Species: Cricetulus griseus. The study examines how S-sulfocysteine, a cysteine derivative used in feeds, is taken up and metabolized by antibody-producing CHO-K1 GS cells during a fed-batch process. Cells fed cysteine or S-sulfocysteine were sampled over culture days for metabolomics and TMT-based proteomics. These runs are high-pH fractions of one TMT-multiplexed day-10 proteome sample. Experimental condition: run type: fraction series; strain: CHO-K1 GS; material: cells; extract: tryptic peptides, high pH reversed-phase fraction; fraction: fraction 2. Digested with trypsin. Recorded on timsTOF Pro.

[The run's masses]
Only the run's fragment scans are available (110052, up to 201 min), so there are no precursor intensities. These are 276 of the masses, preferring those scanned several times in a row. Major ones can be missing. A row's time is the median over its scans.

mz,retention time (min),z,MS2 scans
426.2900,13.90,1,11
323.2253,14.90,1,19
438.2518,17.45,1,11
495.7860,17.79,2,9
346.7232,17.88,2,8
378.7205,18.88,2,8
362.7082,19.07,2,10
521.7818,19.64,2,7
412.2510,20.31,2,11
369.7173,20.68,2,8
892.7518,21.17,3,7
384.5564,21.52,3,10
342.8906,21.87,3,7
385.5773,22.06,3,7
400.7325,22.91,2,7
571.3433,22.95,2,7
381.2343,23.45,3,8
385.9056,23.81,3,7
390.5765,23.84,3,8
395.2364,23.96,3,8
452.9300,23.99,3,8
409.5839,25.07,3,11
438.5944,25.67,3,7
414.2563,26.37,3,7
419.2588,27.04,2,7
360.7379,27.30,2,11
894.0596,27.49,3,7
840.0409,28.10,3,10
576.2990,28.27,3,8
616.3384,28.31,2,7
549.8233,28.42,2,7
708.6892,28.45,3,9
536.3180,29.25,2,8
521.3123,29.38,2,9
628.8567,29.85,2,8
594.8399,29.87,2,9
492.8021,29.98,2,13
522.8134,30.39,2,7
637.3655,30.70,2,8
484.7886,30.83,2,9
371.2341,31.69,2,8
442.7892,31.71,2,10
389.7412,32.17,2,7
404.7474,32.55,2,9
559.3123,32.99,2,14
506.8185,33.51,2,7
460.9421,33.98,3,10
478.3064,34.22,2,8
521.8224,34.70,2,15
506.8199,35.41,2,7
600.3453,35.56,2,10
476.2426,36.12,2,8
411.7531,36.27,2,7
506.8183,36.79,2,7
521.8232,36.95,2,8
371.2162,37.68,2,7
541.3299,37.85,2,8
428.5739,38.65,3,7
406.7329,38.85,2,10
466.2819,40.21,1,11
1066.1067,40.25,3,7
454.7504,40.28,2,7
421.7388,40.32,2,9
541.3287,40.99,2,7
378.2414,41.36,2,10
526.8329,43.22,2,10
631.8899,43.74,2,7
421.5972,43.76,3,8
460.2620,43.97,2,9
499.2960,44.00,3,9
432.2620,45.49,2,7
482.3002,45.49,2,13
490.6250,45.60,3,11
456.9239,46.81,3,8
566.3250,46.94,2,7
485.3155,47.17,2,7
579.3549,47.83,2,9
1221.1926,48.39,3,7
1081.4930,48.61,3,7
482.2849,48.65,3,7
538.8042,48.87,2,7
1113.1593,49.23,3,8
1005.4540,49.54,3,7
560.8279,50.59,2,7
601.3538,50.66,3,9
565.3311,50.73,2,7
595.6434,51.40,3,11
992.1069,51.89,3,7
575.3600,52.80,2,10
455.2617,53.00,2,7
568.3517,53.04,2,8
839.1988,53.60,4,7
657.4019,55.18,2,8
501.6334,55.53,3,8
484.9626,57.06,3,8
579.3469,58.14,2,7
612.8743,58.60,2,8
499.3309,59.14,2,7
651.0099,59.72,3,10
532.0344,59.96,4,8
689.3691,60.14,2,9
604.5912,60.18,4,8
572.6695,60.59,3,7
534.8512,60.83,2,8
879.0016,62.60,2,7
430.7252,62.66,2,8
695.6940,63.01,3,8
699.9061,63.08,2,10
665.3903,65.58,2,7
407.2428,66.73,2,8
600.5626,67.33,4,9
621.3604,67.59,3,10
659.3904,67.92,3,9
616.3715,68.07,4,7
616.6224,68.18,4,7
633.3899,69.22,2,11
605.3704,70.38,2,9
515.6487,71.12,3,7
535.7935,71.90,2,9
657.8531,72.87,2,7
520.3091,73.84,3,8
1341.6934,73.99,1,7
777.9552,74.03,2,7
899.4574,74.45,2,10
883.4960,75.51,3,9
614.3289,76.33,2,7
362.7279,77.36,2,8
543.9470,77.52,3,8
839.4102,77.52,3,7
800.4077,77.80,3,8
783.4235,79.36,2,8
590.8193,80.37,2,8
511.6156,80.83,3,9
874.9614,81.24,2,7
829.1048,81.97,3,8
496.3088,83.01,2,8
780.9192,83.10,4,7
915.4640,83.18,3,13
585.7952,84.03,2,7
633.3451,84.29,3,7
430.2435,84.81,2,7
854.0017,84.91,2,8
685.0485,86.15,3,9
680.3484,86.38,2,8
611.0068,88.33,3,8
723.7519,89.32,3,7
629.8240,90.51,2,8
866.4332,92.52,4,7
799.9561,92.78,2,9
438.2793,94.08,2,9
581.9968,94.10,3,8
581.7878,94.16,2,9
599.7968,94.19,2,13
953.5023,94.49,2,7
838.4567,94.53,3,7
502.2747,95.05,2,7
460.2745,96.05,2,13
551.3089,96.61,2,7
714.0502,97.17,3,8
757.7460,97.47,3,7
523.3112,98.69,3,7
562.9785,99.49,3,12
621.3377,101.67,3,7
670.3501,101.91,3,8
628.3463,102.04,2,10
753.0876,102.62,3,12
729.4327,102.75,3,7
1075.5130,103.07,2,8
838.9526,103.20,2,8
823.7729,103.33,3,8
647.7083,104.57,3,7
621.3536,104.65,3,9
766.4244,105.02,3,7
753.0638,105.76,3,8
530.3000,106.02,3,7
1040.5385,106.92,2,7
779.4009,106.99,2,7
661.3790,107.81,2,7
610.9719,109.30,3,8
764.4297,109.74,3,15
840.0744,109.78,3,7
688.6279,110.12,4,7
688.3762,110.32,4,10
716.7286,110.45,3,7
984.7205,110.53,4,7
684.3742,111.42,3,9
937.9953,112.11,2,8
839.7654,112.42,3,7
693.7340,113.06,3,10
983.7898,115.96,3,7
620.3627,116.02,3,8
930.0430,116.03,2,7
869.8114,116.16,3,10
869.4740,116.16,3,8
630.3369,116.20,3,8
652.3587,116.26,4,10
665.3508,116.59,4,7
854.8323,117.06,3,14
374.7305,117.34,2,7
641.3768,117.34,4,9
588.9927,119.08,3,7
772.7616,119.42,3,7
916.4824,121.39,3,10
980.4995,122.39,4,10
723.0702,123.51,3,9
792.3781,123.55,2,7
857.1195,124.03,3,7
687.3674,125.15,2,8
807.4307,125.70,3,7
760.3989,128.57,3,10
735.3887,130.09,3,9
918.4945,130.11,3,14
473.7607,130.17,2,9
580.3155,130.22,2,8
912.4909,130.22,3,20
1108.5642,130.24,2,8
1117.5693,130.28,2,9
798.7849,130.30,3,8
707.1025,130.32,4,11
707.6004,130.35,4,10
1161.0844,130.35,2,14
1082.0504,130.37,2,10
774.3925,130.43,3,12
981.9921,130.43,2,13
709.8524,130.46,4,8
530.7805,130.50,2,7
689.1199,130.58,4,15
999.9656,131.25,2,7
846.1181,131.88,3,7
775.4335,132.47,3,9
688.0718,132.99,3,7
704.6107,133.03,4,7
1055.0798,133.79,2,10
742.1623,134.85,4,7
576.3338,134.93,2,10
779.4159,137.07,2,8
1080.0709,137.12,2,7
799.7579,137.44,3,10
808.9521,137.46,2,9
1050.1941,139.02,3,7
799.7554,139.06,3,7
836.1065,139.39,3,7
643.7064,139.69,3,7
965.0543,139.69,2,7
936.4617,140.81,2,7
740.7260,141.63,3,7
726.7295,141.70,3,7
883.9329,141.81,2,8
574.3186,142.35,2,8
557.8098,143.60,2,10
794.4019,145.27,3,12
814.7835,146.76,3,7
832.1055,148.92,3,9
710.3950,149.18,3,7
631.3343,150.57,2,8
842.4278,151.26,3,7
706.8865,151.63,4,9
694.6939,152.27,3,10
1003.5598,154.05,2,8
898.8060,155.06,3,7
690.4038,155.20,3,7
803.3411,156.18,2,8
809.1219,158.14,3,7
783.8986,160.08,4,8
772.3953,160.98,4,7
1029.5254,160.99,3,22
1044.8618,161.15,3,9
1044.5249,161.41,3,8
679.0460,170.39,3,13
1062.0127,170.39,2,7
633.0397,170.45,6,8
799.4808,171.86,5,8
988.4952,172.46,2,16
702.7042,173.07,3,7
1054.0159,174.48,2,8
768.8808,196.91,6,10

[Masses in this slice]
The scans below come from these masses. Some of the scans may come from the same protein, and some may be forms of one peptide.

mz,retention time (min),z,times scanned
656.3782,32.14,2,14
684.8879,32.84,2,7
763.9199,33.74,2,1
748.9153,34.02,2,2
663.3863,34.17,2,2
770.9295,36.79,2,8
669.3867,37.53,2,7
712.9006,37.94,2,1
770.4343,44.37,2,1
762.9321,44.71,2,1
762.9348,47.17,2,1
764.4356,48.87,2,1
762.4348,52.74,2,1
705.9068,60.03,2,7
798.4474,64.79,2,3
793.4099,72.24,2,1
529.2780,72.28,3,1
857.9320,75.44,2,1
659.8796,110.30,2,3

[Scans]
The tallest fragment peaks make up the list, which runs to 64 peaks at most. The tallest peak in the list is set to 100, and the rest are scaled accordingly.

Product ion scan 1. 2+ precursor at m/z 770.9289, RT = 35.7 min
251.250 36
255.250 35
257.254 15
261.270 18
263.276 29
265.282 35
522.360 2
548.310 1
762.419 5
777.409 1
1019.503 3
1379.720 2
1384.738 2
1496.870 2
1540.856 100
Interpretation: [TMTpro]-GEGTQNQAK[TMTpro] (90%)
From: Ribosome-binding protein 1 (Rrbp1, A0A9J7G634)
Ions assigned: 522.360: y2; 548.310: b3; 762.419: precursor-NH3++; 777.409: b5; 1019.503: b7; 1540.856: precursor

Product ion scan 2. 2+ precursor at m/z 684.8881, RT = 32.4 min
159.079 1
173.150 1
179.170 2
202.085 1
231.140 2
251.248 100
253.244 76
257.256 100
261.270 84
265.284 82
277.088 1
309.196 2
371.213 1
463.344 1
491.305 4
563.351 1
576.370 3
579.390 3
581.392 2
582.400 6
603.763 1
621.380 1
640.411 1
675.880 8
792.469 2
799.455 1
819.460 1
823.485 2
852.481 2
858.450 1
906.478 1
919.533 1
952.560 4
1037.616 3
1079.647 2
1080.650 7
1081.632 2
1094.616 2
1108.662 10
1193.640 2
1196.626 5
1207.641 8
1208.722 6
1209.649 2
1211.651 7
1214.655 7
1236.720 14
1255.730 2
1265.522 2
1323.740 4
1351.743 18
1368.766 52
Interpretation: [TMTpro]-K[TMTpro]GGEGAQN (35%); else something unlisted (65%)
From: Ribosome-binding protein 1 (Rrbp1, A0A9J7G634), if the peptide is right
Ions assigned: 675.880: precursor-H2O++; 1037.616: b5; 1108.662: b6; 1208.722: a7; 1236.720: b7; 1368.766: precursor

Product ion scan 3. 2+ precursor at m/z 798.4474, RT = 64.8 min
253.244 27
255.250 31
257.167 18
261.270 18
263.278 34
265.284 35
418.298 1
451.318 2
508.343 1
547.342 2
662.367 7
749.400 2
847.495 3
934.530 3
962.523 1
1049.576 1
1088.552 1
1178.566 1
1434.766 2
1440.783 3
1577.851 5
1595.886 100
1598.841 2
Interpretation: [TMTpro]-LEDSPNQGK[TMTpro] (90%)
From: Ribosome-binding protein 1 (Rrbp1, A0A9J7G634)
Ions assigned: 418.298: b1; 451.318: y1; 508.343: y2; 547.342: b2; 662.367: b3; 749.400: b4; 847.495: y5; 934.530: y6; 1088.552: b7; 1595.886: precursor

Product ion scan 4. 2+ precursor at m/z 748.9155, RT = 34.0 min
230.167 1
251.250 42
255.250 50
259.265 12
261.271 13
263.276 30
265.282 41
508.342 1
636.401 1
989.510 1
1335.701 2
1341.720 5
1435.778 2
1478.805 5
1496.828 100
Interpretation: [TMTpro]-GEGAQNQGK[TMTpro] (90%)
From: Ribosome-binding protein 1 (Rrbp1, A0A9J7G634)
Ions assigned: 508.342: y2; 636.401: y3; 989.510: b7; 1496.828: precursor

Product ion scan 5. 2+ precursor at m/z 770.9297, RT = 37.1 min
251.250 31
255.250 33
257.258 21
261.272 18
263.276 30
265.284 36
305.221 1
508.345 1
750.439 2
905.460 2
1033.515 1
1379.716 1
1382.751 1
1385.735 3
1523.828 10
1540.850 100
Interpretation: [TMTpro]-AEGTQNQGK[TMTpro] (45%); else [TMTpro]-GEATQNQGK[TMTpro] (45%)
Different peptides fit this precursor.
From: Ribosome-binding protein 1 (Rrbp1, A0A9J7G634), if the peptide is right
Ions assigned (first sequence): 508.345: y2; 750.439: y4; 905.460: b6; 1033.515: b7; 1540.850: precursor

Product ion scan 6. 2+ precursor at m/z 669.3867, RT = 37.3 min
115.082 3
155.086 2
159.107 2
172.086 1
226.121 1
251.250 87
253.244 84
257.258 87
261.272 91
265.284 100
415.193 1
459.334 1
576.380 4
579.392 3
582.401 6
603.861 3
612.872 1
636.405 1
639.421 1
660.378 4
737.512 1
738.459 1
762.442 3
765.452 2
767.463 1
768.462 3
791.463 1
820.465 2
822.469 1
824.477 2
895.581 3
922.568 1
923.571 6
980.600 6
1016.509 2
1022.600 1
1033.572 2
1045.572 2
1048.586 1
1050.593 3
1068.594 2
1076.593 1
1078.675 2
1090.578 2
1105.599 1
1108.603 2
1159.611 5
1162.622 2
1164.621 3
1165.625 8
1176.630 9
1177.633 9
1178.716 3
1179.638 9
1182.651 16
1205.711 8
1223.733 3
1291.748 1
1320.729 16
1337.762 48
Interpretation: [TMTpro]-K[TMTpro]GEGPQN (35%); else something unlisted (65%)
From: Ribosome-binding protein 1 (Rrbp1, A0A9J7G634), if the peptide is right
Ions assigned: 415.193: y4; 660.378: precursor-H2O++; 737.512: b1; 895.581: a3; 923.571: b3; 980.600: b4; 1205.711: b6; 1337.762: precursor

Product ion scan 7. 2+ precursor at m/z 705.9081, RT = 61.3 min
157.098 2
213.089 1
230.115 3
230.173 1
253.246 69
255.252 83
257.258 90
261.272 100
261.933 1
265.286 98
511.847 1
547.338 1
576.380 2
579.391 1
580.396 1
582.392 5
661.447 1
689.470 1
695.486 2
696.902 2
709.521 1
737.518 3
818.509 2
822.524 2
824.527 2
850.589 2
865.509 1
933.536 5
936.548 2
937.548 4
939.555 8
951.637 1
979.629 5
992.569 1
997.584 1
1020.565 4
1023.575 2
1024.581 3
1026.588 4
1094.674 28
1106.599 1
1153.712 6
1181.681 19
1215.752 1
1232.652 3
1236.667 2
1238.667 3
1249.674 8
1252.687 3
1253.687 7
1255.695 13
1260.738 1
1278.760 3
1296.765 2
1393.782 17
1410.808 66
Interpretation: [TMTpro]-K[TMTpro]LEDSPN (55%); else something unlisted (45%)
From: Ribosome-binding protein 1 (Rrbp1, A0A9J7G634), if the peptide is right
Ions assigned: 213.089: y2-NH3; 230.115: y2; 696.902: precursor-H2O++; 709.521: a1; 737.518: b1; 850.589: b2; 951.637: a3; 979.629: b3; 1094.674: b4; 1153.712: a5; 1181.681: b5; 1260.738: b6-H2O; 1278.760: b6; 1410.808: precursor

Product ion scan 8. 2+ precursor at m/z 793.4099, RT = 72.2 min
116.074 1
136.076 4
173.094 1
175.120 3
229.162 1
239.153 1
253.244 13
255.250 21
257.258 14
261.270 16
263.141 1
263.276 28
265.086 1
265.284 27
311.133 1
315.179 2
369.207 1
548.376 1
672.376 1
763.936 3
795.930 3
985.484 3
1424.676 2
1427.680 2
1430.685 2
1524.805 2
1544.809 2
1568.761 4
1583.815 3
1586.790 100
Interpretation: [TMTpro]-TSYEEALANQR (75%); else something unlisted (25%)
From: Ribosome-binding protein 1 (Rrbp1, A0A9J7G634), if the peptide is right
Ions assigned: 136.076: Imm-Y; 175.120: y1; 672.376: y6; 985.484: b6

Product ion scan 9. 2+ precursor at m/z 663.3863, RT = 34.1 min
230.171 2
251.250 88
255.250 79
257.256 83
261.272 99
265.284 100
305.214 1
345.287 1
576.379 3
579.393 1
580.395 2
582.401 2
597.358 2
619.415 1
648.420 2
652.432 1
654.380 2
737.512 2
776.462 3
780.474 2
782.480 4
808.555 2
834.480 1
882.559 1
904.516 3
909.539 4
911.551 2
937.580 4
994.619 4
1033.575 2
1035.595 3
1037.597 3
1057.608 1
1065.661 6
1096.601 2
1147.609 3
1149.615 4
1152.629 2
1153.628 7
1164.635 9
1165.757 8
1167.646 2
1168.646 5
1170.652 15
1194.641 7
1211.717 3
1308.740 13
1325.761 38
Interpretation: [TMTpro]-K[TMTpro]AEGAQN (60%); else something unlisted (40%)
From: Ribosome-binding protein 1 (Rrbp1, A0A9J7G634), if the peptide is right
Ions assigned: 305.214: intact tag; 597.358: b6++; 654.380: precursor-H2O++; 737.512: b1; 808.555: b2; 937.580: b3; 994.619: b4; 1065.661: b5; 1325.761: precursor

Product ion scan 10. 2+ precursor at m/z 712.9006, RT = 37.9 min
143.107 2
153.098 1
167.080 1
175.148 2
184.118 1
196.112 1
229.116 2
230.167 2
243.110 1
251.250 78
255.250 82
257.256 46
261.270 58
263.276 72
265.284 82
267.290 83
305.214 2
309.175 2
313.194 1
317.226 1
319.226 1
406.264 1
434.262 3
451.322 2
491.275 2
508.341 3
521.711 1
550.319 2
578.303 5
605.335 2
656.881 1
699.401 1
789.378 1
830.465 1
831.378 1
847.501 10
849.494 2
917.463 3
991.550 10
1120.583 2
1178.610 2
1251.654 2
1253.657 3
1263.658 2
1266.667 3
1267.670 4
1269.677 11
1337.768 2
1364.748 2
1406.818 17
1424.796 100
Interpretation: [TMTpro]-EGSPNQGK[TMTpro] (60%); else something unlisted (40%)
From: Ribosome-binding protein 1 (Rrbp1, A0A9J7G634), if the peptide is right
Ions assigned: 305.214: intact tag; 406.264: a1; 434.262: b1; 451.322: y1; 491.275: b2; 508.341: y2; 550.319: a3; 578.303: b3; 830.465: y5-NH3; 847.501: y5; 917.463: b6; 991.550: y7; 1424.796: precursor

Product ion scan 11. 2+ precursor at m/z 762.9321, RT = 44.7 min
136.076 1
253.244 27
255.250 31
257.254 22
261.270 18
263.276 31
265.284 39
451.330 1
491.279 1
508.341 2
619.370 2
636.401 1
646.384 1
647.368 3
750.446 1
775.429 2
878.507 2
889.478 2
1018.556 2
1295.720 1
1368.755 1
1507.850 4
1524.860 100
Interpretation: [TMTpro]-GEGVQNQGK[TMTpro] (90%)
From: Ribosome-binding protein 1 (Rrbp1, A0A9J7G634)
Ions assigned: 491.279: b2; 508.341: y2; 619.370: y3-NH3; 636.401: y3; 647.368: b4; 750.446: y4; 775.429: b5; 878.507: y5; 889.478: b6; 1524.860: precursor

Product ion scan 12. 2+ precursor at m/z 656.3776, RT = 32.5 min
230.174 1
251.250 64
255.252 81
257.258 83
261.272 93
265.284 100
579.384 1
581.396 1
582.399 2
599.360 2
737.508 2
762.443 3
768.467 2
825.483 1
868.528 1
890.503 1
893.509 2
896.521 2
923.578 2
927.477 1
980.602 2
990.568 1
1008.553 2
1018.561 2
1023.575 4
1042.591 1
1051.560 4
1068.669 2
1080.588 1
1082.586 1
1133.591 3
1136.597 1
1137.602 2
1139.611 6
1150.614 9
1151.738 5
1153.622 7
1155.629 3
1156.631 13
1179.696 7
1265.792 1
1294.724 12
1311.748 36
Interpretation: [TMTpro]-K[TMTpro]GEGAQN (45%); else something unlisted (55%)
From: Ribosome-binding protein 1 (Rrbp1, A0A9J7G634), if the peptide is right
Ions assigned: 737.508: b1; 923.578: b3; 980.602: b4; 1179.696: b6; 1311.748: precursor

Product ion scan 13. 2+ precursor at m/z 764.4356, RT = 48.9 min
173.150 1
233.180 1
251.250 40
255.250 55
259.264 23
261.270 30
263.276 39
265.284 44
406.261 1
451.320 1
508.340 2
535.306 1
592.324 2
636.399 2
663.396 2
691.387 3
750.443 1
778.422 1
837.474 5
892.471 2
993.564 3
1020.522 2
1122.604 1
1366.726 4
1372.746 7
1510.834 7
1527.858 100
Interpretation: [TMTpro]-TEGVSNQGK[TMTpro] (90%)
From: Ribosome-binding protein 1 (Rrbp1, A0A9J7G634)
Ions assigned: 406.261: b1; 451.320: y1; 508.340: y2; 535.306: b2; 592.324: b3; 636.399: y3; 663.396: a4; 691.387: b4; 750.443: y4; 778.422: b5; 837.474: y5; 892.471: b6; 993.564: y7; 1020.522: b7; 1122.604: y8; 1527.858: precursor

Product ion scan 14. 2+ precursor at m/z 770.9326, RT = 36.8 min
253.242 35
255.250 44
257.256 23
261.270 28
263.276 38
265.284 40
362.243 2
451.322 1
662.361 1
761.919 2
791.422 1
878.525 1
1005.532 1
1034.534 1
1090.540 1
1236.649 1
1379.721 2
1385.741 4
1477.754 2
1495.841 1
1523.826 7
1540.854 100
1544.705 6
Interpretation: [TMTpro]-GEATQNQGK[TMTpro] (50%); else [TMTpro]-AEGTQNQGK[TMTpro] (10%); else something unlisted (40%)
Different peptides fit this precursor.
From: Ribosome-binding protein 1 (Rrbp1, A0A9J7G634), if the peptide is right
Ions assigned (first sequence): 362.243: b1; 451.322: y1; 761.919: precursor-H2O++; 791.422: b5; 1090.540: b8; 1540.854: precursor

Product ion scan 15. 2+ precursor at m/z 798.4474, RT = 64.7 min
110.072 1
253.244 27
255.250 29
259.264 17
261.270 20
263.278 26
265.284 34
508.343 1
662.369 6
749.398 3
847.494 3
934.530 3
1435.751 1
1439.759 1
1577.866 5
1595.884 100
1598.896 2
Same precursor as scan 3 and at about the same time. Shared peaks include that scan's b3, b4, y2, y5 and y6.
Interpretation: [TMTpro]-LEDSPNQGK[TMTpro] (90%)
From: Ribosome-binding protein 1 (Rrbp1, A0A9J7G634)
Ions assigned: 508.343: y2; 662.369: b3; 749.398: b4; 847.494: y5; 934.530: y6; 1595.884: precursor

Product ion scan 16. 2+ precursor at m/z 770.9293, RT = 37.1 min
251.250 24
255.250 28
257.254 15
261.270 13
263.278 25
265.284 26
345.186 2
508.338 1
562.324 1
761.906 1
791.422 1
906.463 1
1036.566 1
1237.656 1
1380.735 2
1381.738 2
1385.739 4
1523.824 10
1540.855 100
Interpretation: [TMTpro]-AEGTQNQGK[TMTpro] (90%)
From: Ribosome-binding protein 1 (Rrbp1, A0A9J7G634)
Ions assigned: 508.338: y2; 562.324: b3; 791.422: b5; 1036.566: y7; 1540.855: precursor

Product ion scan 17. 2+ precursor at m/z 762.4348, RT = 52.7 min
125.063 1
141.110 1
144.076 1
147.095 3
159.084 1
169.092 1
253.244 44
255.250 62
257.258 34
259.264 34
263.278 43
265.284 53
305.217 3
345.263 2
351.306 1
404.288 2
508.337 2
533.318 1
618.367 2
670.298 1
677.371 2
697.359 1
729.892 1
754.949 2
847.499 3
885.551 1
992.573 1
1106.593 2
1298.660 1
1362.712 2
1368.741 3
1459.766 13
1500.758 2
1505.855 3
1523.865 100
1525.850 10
Interpretation: [TMTpro]-VEGSPNQGK[TMTpro] (90%)
From: Ribosome-binding protein 1 (Rrbp1, A0A9J7G634)
Ions assigned: 404.288: b1; 508.337: y2; 533.318: b2; 677.371: b4; 847.499: y5

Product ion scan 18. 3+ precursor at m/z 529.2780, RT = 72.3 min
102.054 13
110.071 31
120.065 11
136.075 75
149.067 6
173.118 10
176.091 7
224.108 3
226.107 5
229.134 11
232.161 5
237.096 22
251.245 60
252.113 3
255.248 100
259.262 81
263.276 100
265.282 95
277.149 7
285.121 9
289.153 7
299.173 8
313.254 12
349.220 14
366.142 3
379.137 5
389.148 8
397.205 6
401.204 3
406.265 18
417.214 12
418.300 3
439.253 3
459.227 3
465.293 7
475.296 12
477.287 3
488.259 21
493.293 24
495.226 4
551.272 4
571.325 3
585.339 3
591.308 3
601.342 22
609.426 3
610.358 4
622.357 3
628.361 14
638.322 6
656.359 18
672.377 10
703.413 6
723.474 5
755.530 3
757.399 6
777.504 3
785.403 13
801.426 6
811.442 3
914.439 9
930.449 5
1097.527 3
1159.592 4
Interpretation: [TMTpro]-TSYEEALANQR (99%)
From: Ribosome-binding protein 1 (Rrbp1, A0A9J7G634)
Ions assigned: 102.054: Imm-E; 136.075: Imm-Y; 299.173: internal LAN; 406.265: b1; 417.214: y3; 465.293: a2; 488.259: y4; 493.293: b2; 601.342: y5; 628.361: a3; 656.359: b3; 672.377: y6; 785.403: b4; 801.426: y7; 914.439: b5; 930.449: y8

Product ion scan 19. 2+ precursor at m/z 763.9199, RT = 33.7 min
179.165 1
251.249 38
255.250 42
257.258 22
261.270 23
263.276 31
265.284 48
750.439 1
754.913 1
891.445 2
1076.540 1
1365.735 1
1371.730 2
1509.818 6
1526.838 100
Interpretation: [TMTpro]-GEGTQNQGK[TMTpro] (90%)
From: Ribosome-binding protein 1 (Rrbp1, A0A9J7G634)
Ions assigned: 750.439: y4; 754.913: precursor-H2O++; 891.445: b6; 1076.540: b8; 1526.838: precursor

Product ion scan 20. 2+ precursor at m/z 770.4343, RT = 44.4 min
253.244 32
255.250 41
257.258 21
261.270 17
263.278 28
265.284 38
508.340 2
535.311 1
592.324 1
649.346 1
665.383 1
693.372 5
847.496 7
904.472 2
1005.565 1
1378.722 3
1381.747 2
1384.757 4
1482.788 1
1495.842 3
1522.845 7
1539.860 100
Interpretation: [TMTpro]-TEGTPNQGK[TMTpro] (90%)
From: Ribosome-binding protein 1 (Rrbp1, A0A9J7G634)
Ions assigned: 508.340: y2; 535.311: b2; 592.324: b3; 665.383: a4; 693.372: b4; 847.496: y5; 904.472: b6; 1005.565: y7; 1539.860: precursor

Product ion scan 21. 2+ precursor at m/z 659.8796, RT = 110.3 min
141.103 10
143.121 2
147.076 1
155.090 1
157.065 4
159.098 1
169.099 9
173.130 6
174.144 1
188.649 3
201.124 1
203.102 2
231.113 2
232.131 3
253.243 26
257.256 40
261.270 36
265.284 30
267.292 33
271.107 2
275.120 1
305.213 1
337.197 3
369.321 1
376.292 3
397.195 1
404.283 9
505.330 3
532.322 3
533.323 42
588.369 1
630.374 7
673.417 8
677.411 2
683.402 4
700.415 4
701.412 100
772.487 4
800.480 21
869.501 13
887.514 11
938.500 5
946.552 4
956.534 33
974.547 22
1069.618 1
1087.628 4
Interpretation: [TMTpro]-VEPAVSSIVN (99%)
From: Ribosome-binding protein 1 (Rrbp1, A0A9J7G634)
Ions assigned: 201.124: internal SI; 232.131: y2; 305.213: intact tag; 404.283: b1; 505.330: a2; 533.323: b2; 630.374: b3; 673.417: a4; 683.402: b4-H2O; 701.412: b4; 772.487: a5; 800.480: b5; 869.501: b6-H2O; 887.514: b6; 946.552: a7; 956.534: b7-H2O; 974.547: b7; 1069.618: b8-H2O; 1087.628: b8

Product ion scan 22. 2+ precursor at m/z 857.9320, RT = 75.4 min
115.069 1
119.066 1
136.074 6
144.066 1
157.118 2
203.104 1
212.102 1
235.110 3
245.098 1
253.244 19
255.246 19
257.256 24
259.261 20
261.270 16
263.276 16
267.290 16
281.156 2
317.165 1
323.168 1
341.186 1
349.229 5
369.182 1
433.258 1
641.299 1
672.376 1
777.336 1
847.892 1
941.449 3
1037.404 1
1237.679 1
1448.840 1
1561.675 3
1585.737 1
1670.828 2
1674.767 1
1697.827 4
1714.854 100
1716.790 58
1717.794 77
Interpretation: [TMTpro]-ETSYEEALANQR (60%); else something unlisted (40%)
From: Ribosome-binding protein 1 (Rrbp1, A0A9J7G634), if the peptide is right
Ions assigned: 136.074: Imm-Y; 641.299: y11++; 672.376: y6; 1714.854: precursor

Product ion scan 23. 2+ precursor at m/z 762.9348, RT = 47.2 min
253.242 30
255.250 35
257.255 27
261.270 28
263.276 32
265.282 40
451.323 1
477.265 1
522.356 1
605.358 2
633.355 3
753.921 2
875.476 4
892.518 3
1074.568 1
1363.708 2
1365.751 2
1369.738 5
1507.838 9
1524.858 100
Interpretation: [TMTpro]-GDGVQNQAK[TMTpro] (90%)
From: Ribosome-binding protein 1 (Rrbp1, A0A9J7G634)
Ions assigned: 451.323: y1; 477.265: b2; 522.356: y2; 605.358: a4; 633.355: b4; 753.921: precursor-H2O++; 892.518: y5; 1074.568: b8

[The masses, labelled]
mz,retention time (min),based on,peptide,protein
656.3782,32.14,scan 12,[TMTpro]-K[TMTpro]GEGAQN (only a guess),"Rrbp1, if the peptide is right"
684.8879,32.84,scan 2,[TMTpro]-K[TMTpro]GGEGAQN (only a guess),"Rrbp1, if the peptide is right"
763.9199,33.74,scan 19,[TMTpro]-GEGTQNQGK[TMTpro],Rrbp1
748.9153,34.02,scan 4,[TMTpro]-GEGAQNQGK[TMTpro],Rrbp1
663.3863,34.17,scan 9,[TMTpro]-K[TMTpro]AEGAQN (uncertain),"Rrbp1, if the peptide is right"
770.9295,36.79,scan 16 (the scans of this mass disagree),[TMTpro]-AEGTQNQGK[TMTpro],Rrbp1
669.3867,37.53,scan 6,[TMTpro]-K[TMTpro]GEGPQN (only a guess),"Rrbp1, if the peptide is right"
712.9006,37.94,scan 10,[TMTpro]-EGSPNQGK[TMTpro] (uncertain),"Rrbp1, if the peptide is right"
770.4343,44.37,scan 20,[TMTpro]-TEGTPNQGK[TMTpro],Rrbp1
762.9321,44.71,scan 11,[TMTpro]-GEGVQNQGK[TMTpro],Rrbp1
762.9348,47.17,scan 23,[TMTpro]-GDGVQNQAK[TMTpro],Rrbp1
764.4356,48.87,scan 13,[TMTpro]-TEGVSNQGK[TMTpro],Rrbp1
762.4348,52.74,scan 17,[TMTpro]-VEGSPNQGK[TMTpro],Rrbp1
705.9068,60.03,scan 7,[TMTpro]-K[TMTpro]LEDSPN (uncertain),"Rrbp1, if the peptide is right"
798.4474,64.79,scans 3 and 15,[TMTpro]-LEDSPNQGK[TMTpro],Rrbp1
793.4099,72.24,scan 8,[TMTpro]-TSYEEALANQR (uncertain),"Rrbp1, if the peptide is right"
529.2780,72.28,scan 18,[TMTpro]-TSYEEALANQR,Rrbp1
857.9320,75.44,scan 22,[TMTpro]-ETSYEEALANQR (uncertain),"Rrbp1, if the peptide is right"
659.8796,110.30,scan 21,[TMTpro]-VEPAVSSIVN,Rrbp1

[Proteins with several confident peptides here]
- Scans 1, 3, 4, 11, 13, 15, 16, 17, 18, 19, 20, 21 and 23: 12 peptides of Ribosome-binding protein 1 (Rrbp1, A0A9J7G634). These scans cover residues 36-46, 149-158, 241-249, 322-330, 362-370, 372-380, 382-390, 542-550, 562-570, 572-580, 652-660 and 702-710 of its 1526 residues. Scans 2, 5, 6, 7, 8, 9, 10, 12, 14 and 22 may belong here too.